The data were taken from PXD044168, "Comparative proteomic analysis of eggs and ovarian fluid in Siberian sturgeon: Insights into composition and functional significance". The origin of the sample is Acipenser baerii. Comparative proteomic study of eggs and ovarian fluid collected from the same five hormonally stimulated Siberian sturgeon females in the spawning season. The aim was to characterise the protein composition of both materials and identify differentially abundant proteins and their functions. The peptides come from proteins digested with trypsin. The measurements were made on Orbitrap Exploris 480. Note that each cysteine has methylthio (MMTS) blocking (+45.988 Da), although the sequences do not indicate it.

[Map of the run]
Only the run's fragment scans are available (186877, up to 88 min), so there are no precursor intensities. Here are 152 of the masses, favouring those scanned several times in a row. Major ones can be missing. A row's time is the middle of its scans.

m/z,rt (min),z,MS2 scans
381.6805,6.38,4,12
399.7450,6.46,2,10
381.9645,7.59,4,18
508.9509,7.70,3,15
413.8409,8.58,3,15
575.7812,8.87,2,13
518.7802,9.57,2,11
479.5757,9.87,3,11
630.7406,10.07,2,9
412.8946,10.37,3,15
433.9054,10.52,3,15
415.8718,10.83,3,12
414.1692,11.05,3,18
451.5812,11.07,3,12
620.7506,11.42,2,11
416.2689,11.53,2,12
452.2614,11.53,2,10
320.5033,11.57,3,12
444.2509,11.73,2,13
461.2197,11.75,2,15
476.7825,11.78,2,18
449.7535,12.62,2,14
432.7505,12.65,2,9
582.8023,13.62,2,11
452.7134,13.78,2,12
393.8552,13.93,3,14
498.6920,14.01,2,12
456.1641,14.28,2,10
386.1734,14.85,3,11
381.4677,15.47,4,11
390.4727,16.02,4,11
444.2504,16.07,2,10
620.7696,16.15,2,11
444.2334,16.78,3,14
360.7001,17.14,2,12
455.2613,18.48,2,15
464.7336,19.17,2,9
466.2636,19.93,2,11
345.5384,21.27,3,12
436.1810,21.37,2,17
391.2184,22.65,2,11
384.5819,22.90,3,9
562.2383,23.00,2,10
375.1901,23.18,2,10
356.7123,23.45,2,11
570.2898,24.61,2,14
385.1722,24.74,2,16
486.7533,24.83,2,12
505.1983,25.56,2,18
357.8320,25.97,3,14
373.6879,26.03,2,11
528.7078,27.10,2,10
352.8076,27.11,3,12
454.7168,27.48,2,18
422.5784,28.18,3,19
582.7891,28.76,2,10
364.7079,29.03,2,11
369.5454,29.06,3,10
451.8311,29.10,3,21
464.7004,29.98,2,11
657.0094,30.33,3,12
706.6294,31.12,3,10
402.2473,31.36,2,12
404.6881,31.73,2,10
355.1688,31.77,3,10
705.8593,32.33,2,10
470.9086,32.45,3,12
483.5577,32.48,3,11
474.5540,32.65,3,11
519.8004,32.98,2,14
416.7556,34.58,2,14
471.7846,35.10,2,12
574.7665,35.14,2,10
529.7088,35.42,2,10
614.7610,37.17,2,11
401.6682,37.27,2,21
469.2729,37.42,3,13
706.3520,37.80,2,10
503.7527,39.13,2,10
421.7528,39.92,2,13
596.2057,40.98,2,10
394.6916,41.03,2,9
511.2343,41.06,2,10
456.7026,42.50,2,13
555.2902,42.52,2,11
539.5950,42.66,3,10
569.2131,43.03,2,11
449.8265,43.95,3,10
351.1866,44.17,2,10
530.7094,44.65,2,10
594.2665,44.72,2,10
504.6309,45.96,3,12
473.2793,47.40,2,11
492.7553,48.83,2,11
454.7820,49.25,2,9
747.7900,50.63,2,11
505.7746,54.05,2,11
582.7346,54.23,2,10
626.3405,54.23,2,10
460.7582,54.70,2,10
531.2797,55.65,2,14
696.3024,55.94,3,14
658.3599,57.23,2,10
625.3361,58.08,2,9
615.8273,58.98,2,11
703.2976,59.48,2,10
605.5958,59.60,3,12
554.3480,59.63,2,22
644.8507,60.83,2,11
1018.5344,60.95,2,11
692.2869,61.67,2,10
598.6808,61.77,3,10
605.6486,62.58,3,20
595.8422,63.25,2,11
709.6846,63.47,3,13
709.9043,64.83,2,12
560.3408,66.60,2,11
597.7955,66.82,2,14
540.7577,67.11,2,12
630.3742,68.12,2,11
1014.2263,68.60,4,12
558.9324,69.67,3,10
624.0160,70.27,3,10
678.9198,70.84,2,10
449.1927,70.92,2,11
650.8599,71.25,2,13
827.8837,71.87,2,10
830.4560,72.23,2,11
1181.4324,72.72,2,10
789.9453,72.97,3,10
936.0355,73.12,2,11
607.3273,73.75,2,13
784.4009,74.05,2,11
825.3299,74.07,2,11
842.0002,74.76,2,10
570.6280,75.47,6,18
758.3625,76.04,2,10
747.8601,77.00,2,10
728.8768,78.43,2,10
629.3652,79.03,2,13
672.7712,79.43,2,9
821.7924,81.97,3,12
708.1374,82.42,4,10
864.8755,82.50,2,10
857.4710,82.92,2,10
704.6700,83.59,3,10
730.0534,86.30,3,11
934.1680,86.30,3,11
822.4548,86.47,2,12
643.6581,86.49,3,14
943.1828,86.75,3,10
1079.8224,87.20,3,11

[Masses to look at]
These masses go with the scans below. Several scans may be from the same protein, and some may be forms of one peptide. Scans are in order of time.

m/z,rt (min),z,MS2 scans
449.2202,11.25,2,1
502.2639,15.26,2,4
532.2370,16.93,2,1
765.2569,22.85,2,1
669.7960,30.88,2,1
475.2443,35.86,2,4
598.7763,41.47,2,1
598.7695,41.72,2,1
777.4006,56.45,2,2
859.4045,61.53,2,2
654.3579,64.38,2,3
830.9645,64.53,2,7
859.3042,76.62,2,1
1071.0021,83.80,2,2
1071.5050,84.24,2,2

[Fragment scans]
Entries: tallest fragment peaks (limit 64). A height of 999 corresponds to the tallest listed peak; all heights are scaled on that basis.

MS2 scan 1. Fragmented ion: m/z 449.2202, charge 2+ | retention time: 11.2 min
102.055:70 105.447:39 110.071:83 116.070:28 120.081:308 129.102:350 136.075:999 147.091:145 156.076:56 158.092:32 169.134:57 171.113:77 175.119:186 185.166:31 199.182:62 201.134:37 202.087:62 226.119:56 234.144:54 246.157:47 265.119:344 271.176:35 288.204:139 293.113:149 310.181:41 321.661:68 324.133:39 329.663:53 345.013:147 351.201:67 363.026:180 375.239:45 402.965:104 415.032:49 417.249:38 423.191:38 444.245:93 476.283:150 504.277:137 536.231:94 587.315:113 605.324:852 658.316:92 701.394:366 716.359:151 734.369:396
Sequence: YETSEIR, probability 0.98
From: protein disulfide-isomerase (creld2-a, A0AAD8G885, Acipenser oxyrinchus)
Peak assignments:
102.055,immonium E
136.075,immonium Y
158.092,y1-NH3
175.119,y1
265.119,a2
271.176,y2-NH3
288.204,y2
293.113,b2
417.249,y3
504.277,y4
587.315,y5-H2O
605.324,y5
716.359,y6-H2O
734.369,y6

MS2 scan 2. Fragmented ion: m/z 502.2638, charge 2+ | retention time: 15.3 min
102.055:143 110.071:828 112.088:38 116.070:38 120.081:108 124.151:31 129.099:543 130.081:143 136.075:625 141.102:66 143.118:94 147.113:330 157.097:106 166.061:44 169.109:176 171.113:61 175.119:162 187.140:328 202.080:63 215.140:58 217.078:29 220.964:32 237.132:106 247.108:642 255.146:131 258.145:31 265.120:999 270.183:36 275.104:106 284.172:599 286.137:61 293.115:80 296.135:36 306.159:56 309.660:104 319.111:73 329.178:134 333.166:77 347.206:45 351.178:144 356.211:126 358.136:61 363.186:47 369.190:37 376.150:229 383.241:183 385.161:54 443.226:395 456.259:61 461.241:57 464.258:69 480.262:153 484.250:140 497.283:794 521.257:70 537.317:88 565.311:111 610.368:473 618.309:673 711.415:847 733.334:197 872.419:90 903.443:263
Sequence: EYTINVHK, probability 0.99
From: Large ribosomal subunit protein eL31 (EOD39_8445, A0A662YXM2, Acipenser ruthenus)
Peak assignments:
102.055,a1
110.071,immonium H
136.075,immonium Y
147.113,y1
215.140,internal TI
237.132,internal VH
265.120,a2
275.104,b2-H2O
284.172,y2
293.115,b2
347.206,y6-H2O^2+
351.178,internal NVH
356.211,y6^2+
376.150,b3-H2O
383.241,y3
480.262,y4-NH3
497.283,y4
610.368,y5
711.415,y6

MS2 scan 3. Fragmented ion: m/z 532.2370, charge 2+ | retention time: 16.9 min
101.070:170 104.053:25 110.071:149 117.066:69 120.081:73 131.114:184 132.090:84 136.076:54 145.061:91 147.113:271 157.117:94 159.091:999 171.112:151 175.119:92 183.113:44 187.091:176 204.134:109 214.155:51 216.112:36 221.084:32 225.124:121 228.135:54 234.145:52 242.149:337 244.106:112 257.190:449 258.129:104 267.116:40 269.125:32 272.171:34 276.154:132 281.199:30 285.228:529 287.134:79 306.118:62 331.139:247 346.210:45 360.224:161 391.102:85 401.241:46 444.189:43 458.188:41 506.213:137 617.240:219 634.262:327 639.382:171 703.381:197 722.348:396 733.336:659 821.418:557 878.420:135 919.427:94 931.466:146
Sequence: SGWVQDDEK, probability 0.99
From: protein disulfide-isomerase (creld2-a, A0AAD8G885, Acipenser oxyrinchus)
Peak assignments:
101.070,immonium Q
117.066,a2
145.061,b2
147.113,y1
159.091,immonium W
276.154,y2
331.139,b3
458.188,internal VQDD
506.213,y4
617.240,y5-NH3
634.262,y5
733.336,y6
919.427,y7

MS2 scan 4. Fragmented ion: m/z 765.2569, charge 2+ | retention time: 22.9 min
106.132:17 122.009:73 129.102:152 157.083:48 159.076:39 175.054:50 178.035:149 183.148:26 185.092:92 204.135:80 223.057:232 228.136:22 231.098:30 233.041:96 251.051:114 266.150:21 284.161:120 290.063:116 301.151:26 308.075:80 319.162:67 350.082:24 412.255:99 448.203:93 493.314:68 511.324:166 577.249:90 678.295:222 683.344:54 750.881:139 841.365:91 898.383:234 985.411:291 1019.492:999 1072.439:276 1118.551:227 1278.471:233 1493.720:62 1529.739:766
Sequence: CTGCSSGYTEEDGK via the M+1 peak, probability 0.99
From: protein disulfide-isomerase (creld2-a, A0AAD8G885, Acipenser oxyrinchus)
Peak assignments:
122.009,a1
129.102,y1-H2O
159.076,internal TG
204.135,y2
223.057,a2
231.098,internal TE
233.041,b2-H2O
251.051,b2
290.063,b3-H2O
301.151,y3-H2O
308.075,b3
319.162,y3
448.203,y4
577.249,y5
678.295,y6
841.365,y7
898.383,y8
985.411,y9
1072.439,y10
1278.471,y12

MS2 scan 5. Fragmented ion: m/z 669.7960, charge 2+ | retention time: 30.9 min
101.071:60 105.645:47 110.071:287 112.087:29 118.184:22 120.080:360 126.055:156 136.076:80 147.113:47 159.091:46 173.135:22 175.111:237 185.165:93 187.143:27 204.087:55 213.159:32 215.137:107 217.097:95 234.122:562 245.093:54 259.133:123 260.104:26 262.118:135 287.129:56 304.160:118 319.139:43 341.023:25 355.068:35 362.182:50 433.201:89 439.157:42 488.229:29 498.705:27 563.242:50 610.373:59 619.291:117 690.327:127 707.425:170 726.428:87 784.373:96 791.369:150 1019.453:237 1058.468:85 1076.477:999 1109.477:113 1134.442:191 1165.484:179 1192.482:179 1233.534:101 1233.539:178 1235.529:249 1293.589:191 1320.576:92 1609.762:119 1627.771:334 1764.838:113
Sequence: NFGGGNTAWEER via the M+1 peak, probability 0.99
From: protein disulfide-isomerase (creld2-a, A0AAD8G885, Acipenser oxyrinchus)
Peak assignments:
112.087,immonium R-NH3
120.080,immonium F
159.091,immonium W
234.122,a2
245.093,b2-NH3
262.118,b2
304.160,y2
319.139,b3
433.201,y3
619.291,y4
690.327,y5
791.369,y6
1019.453,y9
1058.468,y10-H2O
1076.477,y10

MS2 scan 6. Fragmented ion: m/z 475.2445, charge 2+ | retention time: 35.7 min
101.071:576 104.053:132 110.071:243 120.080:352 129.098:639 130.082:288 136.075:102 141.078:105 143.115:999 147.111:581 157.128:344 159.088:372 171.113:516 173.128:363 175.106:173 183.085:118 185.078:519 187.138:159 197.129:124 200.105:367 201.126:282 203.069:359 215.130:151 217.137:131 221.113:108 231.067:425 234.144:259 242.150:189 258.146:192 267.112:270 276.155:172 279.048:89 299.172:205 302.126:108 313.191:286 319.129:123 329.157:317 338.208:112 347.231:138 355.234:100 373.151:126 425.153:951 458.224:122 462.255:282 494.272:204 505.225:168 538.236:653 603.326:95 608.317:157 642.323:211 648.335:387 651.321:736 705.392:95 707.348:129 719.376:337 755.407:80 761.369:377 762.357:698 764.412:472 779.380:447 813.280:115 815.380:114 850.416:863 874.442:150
Sequence: VAQLICEK, probability 0.99
From: Deoxyuridine 5'-triphosphate nucleotidohydrolase (DUT, A0AAD8CDA9, Acipenser oxyrinchus)
Peak assignments:
101.071,immonium Q
143.115,a2
147.111,y1
171.113,b2
258.146,y2-H2O
276.155,y2
299.172,b3
355.234,internal QLI
425.153,y3
538.236,y4
651.321,y5
761.369,y6-H2O
762.357,y6-NH3
779.380,y6
850.416,y7

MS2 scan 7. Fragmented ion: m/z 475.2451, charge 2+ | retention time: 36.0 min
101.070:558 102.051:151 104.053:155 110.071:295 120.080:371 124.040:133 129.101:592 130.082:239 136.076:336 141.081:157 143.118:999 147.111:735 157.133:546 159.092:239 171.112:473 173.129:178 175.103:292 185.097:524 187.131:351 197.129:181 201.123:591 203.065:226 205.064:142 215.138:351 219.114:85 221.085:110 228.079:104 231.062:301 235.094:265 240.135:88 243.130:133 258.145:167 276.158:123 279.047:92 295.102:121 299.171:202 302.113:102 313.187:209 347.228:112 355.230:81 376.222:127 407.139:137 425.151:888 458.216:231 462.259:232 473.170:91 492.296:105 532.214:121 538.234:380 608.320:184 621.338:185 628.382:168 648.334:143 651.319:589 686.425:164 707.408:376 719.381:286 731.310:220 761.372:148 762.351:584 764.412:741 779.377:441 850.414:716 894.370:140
The same precursor as scan 6 and at about the same time. The peaks in common include scan 6's b3, y1, y2, y3, y4, y5, y6 and y7.
Sequence: VAQLICEK, probability 0.99
From: Deoxyuridine 5'-triphosphate nucleotidohydrolase (DUT, A0AAD8CDA9, Acipenser oxyrinchus)
Peak assignments:
101.070,immonium Q
129.101,y1-H2O
143.118,a2
147.111,y1
171.112,b2
258.145,y2-H2O
276.158,y2
299.171,b3
313.187,internal AQL
407.139,y3-H2O
425.151,y3
538.234,y4
651.319,y5
761.372,y6-H2O
762.351,y6-NH3
779.377,y6
850.414,y7

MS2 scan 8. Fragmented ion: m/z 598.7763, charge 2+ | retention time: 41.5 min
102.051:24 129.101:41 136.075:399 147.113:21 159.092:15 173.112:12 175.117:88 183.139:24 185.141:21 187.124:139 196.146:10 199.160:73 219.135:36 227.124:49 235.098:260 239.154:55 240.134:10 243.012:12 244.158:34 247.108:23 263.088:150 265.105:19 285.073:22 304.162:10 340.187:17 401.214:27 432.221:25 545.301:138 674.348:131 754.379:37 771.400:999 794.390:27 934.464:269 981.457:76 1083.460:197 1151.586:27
Sequence: ICYPELQER, probability 0.99
From: Deoxyuridine 5'-triphosphate nucleotidohydrolase (DUT, A0AAD8CDA9, Acipenser oxyrinchus)
Peak assignments:
136.075,immonium Y
175.117,y1
263.088,b2
304.162,y2
340.187,internal PEL
432.221,y3
545.301,y4
674.348,y5
754.379,y6-NH3
771.400,y6
934.464,y7
1083.460,y8

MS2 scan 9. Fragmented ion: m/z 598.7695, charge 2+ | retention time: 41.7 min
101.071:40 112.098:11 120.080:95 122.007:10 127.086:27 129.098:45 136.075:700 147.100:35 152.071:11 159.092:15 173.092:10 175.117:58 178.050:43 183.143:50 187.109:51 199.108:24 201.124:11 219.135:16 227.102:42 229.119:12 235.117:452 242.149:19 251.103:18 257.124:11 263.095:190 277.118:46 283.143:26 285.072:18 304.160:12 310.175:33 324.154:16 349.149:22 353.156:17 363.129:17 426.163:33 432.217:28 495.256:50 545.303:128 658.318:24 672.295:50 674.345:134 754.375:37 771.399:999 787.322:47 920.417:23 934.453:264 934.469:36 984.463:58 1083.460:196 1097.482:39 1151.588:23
Same precursor as scan 8 and at about the same time. Shared peaks include scan 8's y1, y2, y3, y4, y5, y6, y7 and y8.
Sequence: ICYPELQER, probability 0.90
From: Deoxyuridine 5'-triphosphate nucleotidohydrolase (DUT, A0AAD8CDA9, Acipenser oxyrinchus)
Peak assignments:
101.071,immonium Q
136.075,immonium Y
175.117,y1
199.108,internal PE-CO
227.102,internal PE
242.149,internal LQ
304.160,y2
432.217,y3
545.303,y4
674.345,y5
754.375,y6-NH3
771.399,y6
934.469,y7
1083.460,y8

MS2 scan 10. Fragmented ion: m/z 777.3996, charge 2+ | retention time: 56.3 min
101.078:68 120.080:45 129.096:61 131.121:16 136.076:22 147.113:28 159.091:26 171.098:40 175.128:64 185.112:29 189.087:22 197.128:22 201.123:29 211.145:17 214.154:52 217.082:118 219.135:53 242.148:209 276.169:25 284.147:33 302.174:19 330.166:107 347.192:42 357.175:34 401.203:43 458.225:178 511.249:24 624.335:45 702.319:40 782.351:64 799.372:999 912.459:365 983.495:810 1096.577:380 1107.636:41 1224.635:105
Sequence: TDIQIALPSGYYGR, probability 0.99
From: Deoxyuridine 5'-triphosphate nucleotidohydrolase (DUT, A0AAD8CDA9, Acipenser oxyrinchus)
Peak assignments:
136.076,immonium Y
189.087,a2
211.145,internal LP
214.154,internal IQ-CO
217.082,b2
242.148,internal IQ
302.174,a3
330.166,b3
357.175,internal DIQ
458.225,b4
624.335,b6-H2O
702.319,y6
782.351,y7-NH3
799.372,y7
912.459,y8
983.495,y9
1096.577,y10
1224.635,y11

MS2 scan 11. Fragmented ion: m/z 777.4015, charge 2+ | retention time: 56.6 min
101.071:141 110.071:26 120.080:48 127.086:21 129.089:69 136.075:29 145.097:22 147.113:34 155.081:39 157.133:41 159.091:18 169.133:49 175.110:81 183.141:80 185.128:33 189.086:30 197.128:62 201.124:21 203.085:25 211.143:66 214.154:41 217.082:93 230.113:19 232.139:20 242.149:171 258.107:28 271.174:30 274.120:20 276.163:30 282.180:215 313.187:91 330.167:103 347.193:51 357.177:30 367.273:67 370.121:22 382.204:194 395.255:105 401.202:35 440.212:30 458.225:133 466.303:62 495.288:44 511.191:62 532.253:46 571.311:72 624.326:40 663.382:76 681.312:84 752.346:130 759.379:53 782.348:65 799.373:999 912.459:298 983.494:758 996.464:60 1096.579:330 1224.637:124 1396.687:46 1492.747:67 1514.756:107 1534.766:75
The same precursor as scan 10 and at about the same time. Shared peaks include that scan's b2, b3, b4, y7, y8, y9, y10 and y11.
Sequence: TDIQIALPSGYYGR, probability 0.99
From: Deoxyuridine 5'-triphosphate nucleotidohydrolase (DUT, A0AAD8CDA9, Acipenser oxyrinchus)
Peak assignments:
101.071,immonium Q
136.075,immonium Y
157.133,internal IA-CO
185.128,internal IA
189.086,a2
211.143,internal LP
214.154,internal IQ-CO
217.082,b2
232.139,y2
242.149,internal IQ
282.180,internal ALP
313.187,internal QIA
330.167,b3
357.177,internal DIQ
440.212,b4-H2O
458.225,b4
571.311,b5
782.348,y7-NH3
799.373,y7
912.459,y8
983.494,y9
1096.579,y10
1224.637,y11

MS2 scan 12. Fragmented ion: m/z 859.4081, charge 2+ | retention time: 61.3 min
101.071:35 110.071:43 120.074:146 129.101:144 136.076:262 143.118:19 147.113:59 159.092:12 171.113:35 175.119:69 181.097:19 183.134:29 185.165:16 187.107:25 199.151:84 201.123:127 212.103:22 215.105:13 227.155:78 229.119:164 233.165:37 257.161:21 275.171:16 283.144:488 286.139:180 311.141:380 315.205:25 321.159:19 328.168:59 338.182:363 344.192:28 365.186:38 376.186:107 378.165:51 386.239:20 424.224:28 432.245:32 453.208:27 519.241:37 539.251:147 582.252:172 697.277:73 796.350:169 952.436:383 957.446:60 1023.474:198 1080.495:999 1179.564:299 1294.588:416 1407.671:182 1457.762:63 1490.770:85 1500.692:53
Sequence: YFIDVGAGVVDEDYR, probability 0.99
From: Deoxyuridine 5'-triphosphate nucleotidohydrolase (DUT, A0AAD8CDA9, Acipenser oxyrinchus)
Peak assignments:
136.076,immonium Y
175.119,y1
201.123,internal ID-CO
229.119,internal ID
283.144,a2
311.141,b2
321.159,y2-NH3
338.182,y2
376.186,internal FID
424.224,b3
453.208,y3
539.251,b4
582.252,y4
697.277,y5
796.350,y6
952.436,y8
1023.474,y9
1080.495,y10
1179.564,y11
1294.588,y12
1407.671,y13

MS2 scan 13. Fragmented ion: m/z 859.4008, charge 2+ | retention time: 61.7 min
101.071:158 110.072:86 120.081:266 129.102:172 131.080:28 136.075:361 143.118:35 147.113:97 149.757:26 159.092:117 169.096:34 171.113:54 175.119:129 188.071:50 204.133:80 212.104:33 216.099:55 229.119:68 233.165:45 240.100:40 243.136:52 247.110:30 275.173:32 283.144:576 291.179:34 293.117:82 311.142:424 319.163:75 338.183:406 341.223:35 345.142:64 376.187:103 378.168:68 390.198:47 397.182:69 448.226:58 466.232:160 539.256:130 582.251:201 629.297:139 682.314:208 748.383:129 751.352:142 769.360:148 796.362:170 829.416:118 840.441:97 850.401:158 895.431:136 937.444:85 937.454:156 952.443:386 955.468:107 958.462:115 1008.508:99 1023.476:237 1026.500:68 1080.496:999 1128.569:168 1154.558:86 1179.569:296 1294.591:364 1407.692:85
Same precursor as scan 12 and at about the same time. Recurring here: scan 12's y4, y6, y8, y9, y10, y11, y12 and y13.
Sequence: YFIDVGAGVVDEDYR, probability 0.90
From: Deoxyuridine 5'-triphosphate nucleotidohydrolase (DUT, A0AAD8CDA9, Acipenser oxyrinchus)
Peak assignments:
120.081,immonium F
136.075,immonium Y
175.119,y1
229.119,internal ID
283.144,a2
311.142,b2
338.183,y2
376.187,internal FID
539.256,b4
582.251,y4
769.360,y14-NH3^2+
796.362,y6
850.401,prec-H2O^2+
895.431,y7
952.443,y8
1023.476,y9
1080.496,y10
1179.569,y11
1294.591,y12
1407.692,y13

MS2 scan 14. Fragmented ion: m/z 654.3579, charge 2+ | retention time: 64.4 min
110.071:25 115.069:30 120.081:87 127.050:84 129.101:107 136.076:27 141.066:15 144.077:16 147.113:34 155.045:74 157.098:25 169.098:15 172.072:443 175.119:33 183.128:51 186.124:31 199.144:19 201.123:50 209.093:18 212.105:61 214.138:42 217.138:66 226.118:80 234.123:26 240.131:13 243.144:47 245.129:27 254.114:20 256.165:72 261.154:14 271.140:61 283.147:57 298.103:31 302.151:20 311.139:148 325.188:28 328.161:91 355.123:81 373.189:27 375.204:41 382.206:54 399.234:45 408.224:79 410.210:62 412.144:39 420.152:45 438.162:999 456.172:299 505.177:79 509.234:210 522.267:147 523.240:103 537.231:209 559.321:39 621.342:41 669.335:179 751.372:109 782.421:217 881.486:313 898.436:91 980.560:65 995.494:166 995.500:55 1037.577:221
Sequence: GNVGVVLFNFNK, probability 0.99
From: Deoxyuridine 5'-triphosphate nucleotidohydrolase (DUT, A0AAD8CDA9, Acipenser oxyrinchus)
Peak assignments:
120.081,immonium F
129.101,y1-H2O
144.077,a2
147.113,y1
155.045,b2-NH3
172.072,b2
243.144,a3
254.114,b3-NH3
256.165,internal VGV
261.154,y2
271.140,b3
311.139,b4-NH3
328.161,b4
375.204,internal LFN
408.224,y3
522.267,y4
669.335,y5
782.421,y6
881.486,y7
980.560,y8
1037.577,y9

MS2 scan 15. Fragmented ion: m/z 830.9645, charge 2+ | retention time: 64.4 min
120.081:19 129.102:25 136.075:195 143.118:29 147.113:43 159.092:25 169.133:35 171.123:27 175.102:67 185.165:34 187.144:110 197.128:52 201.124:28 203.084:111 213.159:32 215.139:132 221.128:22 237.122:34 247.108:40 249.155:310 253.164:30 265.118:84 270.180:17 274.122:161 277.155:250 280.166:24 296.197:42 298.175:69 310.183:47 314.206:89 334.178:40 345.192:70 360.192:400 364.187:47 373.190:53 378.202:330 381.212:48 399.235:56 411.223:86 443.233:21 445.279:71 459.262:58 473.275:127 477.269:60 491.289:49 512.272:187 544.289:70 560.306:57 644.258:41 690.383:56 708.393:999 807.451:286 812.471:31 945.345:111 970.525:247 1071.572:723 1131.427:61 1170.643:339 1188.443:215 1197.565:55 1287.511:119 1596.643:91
Sequence: LYTLVTYVPVTTYK, probability 0.99
From: Large ribosomal subunit protein eL31 (EOD39_8445, A0A662YXM2, Acipenser ruthenus)
Peak assignments:
129.102,y1-H2O
136.075,immonium Y
147.113,y1
169.133,internal VP-CO
185.165,internal LV-CO
187.144,internal TL-CO
197.128,internal VP
201.124,internal VT
213.159,internal LV
215.139,internal TL
237.122,internal YT-CO
247.108,internal YT-H2O
265.118,internal YT
277.155,b2
280.166,internal PVT-H2O
296.197,internal VPV
298.175,internal PVT
314.206,internal TLV
360.192,b3-H2O
364.187,internal VTY
378.202,b3
411.223,y3
459.262,internal YVPV
473.275,b4-H2O
477.269,internal YTLV
491.289,b4
512.272,y4
690.383,y6-H2O
708.393,y6
970.525,y8
1071.572,y9
1170.643,y10

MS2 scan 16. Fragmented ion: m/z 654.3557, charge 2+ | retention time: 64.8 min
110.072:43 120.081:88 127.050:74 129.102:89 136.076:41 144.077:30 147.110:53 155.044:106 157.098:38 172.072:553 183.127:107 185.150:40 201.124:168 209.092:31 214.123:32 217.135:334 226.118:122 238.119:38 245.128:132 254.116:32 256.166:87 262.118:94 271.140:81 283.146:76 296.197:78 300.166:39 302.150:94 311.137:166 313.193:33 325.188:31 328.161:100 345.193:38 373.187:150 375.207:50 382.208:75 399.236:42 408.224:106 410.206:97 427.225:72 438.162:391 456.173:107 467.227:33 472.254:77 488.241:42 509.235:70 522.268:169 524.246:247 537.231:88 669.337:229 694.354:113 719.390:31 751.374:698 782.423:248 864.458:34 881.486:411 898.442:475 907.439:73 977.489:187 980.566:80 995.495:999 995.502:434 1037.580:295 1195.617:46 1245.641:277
The same precursor as scan 14 and at about the same time. Shared peaks include scan 14's y1, y3, y4, y5, y6, y7, y8 and y9.
Sequence: GNVGVVLFNFNK, probability 0.90
From: Deoxyuridine 5'-triphosphate nucleotidohydrolase (DUT, A0AAD8CDA9, Acipenser oxyrinchus)
Peak assignments:
120.081,immonium F
129.102,y1-H2O
144.077,a2
147.110,y1
155.044,b2-NH3
172.072,b2
254.116,b3-NH3
256.166,internal VGV
271.140,b3
300.166,a4
311.137,b4-NH3
328.161,b4
399.236,a5
408.224,y3
410.206,b5-NH3
427.225,b5
522.268,y4
669.337,y5
782.423,y6
864.458,y7-NH3
881.486,y7
980.566,y8
1037.580,y9

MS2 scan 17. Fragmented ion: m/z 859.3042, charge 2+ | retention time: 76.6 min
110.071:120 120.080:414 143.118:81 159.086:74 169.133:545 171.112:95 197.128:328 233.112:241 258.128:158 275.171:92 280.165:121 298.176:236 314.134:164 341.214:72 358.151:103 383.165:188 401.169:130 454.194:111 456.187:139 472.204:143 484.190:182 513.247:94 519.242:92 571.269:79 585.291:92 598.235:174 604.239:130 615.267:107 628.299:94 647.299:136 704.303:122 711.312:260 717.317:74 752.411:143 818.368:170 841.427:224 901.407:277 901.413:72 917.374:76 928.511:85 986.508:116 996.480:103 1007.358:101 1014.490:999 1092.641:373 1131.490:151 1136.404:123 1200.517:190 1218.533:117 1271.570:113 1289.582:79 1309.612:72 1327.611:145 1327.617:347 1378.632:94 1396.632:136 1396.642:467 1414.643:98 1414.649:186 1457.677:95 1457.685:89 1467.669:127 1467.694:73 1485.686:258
Sequence: GDFCLECDDGYFNK, probability 0.60
From: protein disulfide-isomerase (creld2-a, A0AAD8G885, Acipenser oxyrinchus), if the peptide is right
Peak assignments:
120.080,immonium F
628.299,y5
1007.358,y8
1136.404,y9

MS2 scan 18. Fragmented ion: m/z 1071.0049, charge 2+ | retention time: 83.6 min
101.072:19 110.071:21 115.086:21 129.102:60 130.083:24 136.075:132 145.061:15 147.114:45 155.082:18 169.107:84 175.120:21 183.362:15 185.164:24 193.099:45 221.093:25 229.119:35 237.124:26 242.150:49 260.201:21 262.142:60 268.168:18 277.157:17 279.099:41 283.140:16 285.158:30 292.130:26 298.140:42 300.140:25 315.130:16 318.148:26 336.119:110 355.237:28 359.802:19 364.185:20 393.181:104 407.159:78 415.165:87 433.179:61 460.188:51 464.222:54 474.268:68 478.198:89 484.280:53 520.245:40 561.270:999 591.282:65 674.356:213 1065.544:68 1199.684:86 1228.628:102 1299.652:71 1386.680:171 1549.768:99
Sequence: AAGYDLYSAYDYIIPAMDK via the M+1 peak, probability 0.99
From: Deoxyuridine 5'-triphosphate nucleotidohydrolase (DUT, A0AAD8CDA9, Acipenser oxyrinchus)
Peak assignments:
115.086,a2
129.102,y1-H2O
136.075,immonium Y
147.114,y1
193.099,internal GY-CO
221.093,internal GY
229.119,internal DL
262.142,y2
277.157,internal LY
279.099,internal YD
292.130,internal AGY
300.140,internal PAM
336.119,internal GYD
393.181,y3
407.159,internal AGYD
415.165,internal PAMD
460.188,b5-H2O
464.222,y4
478.198,b5
561.270,y5
591.282,b6
674.356,y6
1065.544,y9
1299.652,y11
1386.680,y12
1549.768,y13

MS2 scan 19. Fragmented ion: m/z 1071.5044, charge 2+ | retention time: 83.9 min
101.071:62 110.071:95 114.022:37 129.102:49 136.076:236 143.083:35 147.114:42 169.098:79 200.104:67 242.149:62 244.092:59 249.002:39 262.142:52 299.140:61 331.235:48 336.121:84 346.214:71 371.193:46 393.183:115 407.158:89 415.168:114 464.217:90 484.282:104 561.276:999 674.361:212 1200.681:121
Sequence: AAGYDLYSAYDYIIPAMDK via the M+2 peak, probability 0.90
From: Deoxyuridine 5'-triphosphate nucleotidohydrolase (DUT, A0AAD8CDA9, Acipenser oxyrinchus)
Peak assignments:
129.102,y1-H2O
136.076,immonium Y
143.083,b2
147.114,y1
169.098,internal PA
200.104,b3
262.142,y2
336.121,internal GYD
393.183,y3
407.158,internal AGYD
415.168,internal PAMD
464.217,y4
561.276,y5
674.361,y6

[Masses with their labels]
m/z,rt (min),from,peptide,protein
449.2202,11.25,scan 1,YETSEIR,creld2-a
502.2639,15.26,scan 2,EYTINVHK,Large ribosomal subunit protein eL31 (A0A662YXM2)
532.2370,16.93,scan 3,SGWVQDDEK,creld2-a
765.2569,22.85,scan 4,CTGCSSGYTEEDGK via the M+1 peak,creld2-a
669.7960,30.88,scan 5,NFGGGNTAWEER via the M+1 peak,creld2-a
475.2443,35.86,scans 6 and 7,VAQLICEK,DUT
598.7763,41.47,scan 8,ICYPELQER,DUT
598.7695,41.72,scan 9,ICYPELQER,DUT
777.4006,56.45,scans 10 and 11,TDIQIALPSGYYGR,DUT
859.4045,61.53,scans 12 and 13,YFIDVGAGVVDEDYR,DUT
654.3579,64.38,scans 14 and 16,GNVGVVLFNFNK,DUT
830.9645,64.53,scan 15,LYTLVTYVPVTTYK,Large ribosomal subunit protein eL31 (A0A662YXM2)
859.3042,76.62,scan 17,GDFCLECDDGYFNK (uncertain),"creld2-a, if the peptide is right"
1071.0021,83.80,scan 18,AAGYDLYSAYDYIIPAMDK via the M+1 peak,DUT
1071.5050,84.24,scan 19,AAGYDLYSAYDYIIPAMDK via the M+2 peak,DUT

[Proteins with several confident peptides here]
- Scans 1, 3, 4 and 5: 4 peptides of protein disulfide-isomerase (creld2-a, A0AAD8G885, Acipenser oxyrinchus). These scans cover residues 51-62, 67-73, 218-226 and 274-287 of its 358 residues. Scan 17 may belong here too.
- Scans 2 and 15: 2 peptides of Large ribosomal subunit protein eL31 (EOD39_8445, A0A662YXM2, Acipenser ruthenus). These scans cover residues 456-463 and 576-589 of its 599 residues.
- Scans 6, 7, 8, 9, 10, 11, 12, 13, 14, 16, 18 and 19: 6 peptides of Deoxyuridine 5'-triphosphate nucleotidohydrolase (DUT, A0AAD8CDA9, Acipenser oxyrinchus). These scans cover residues 90-108, 113-126, 137-163 and 174-190 of its 209 residues.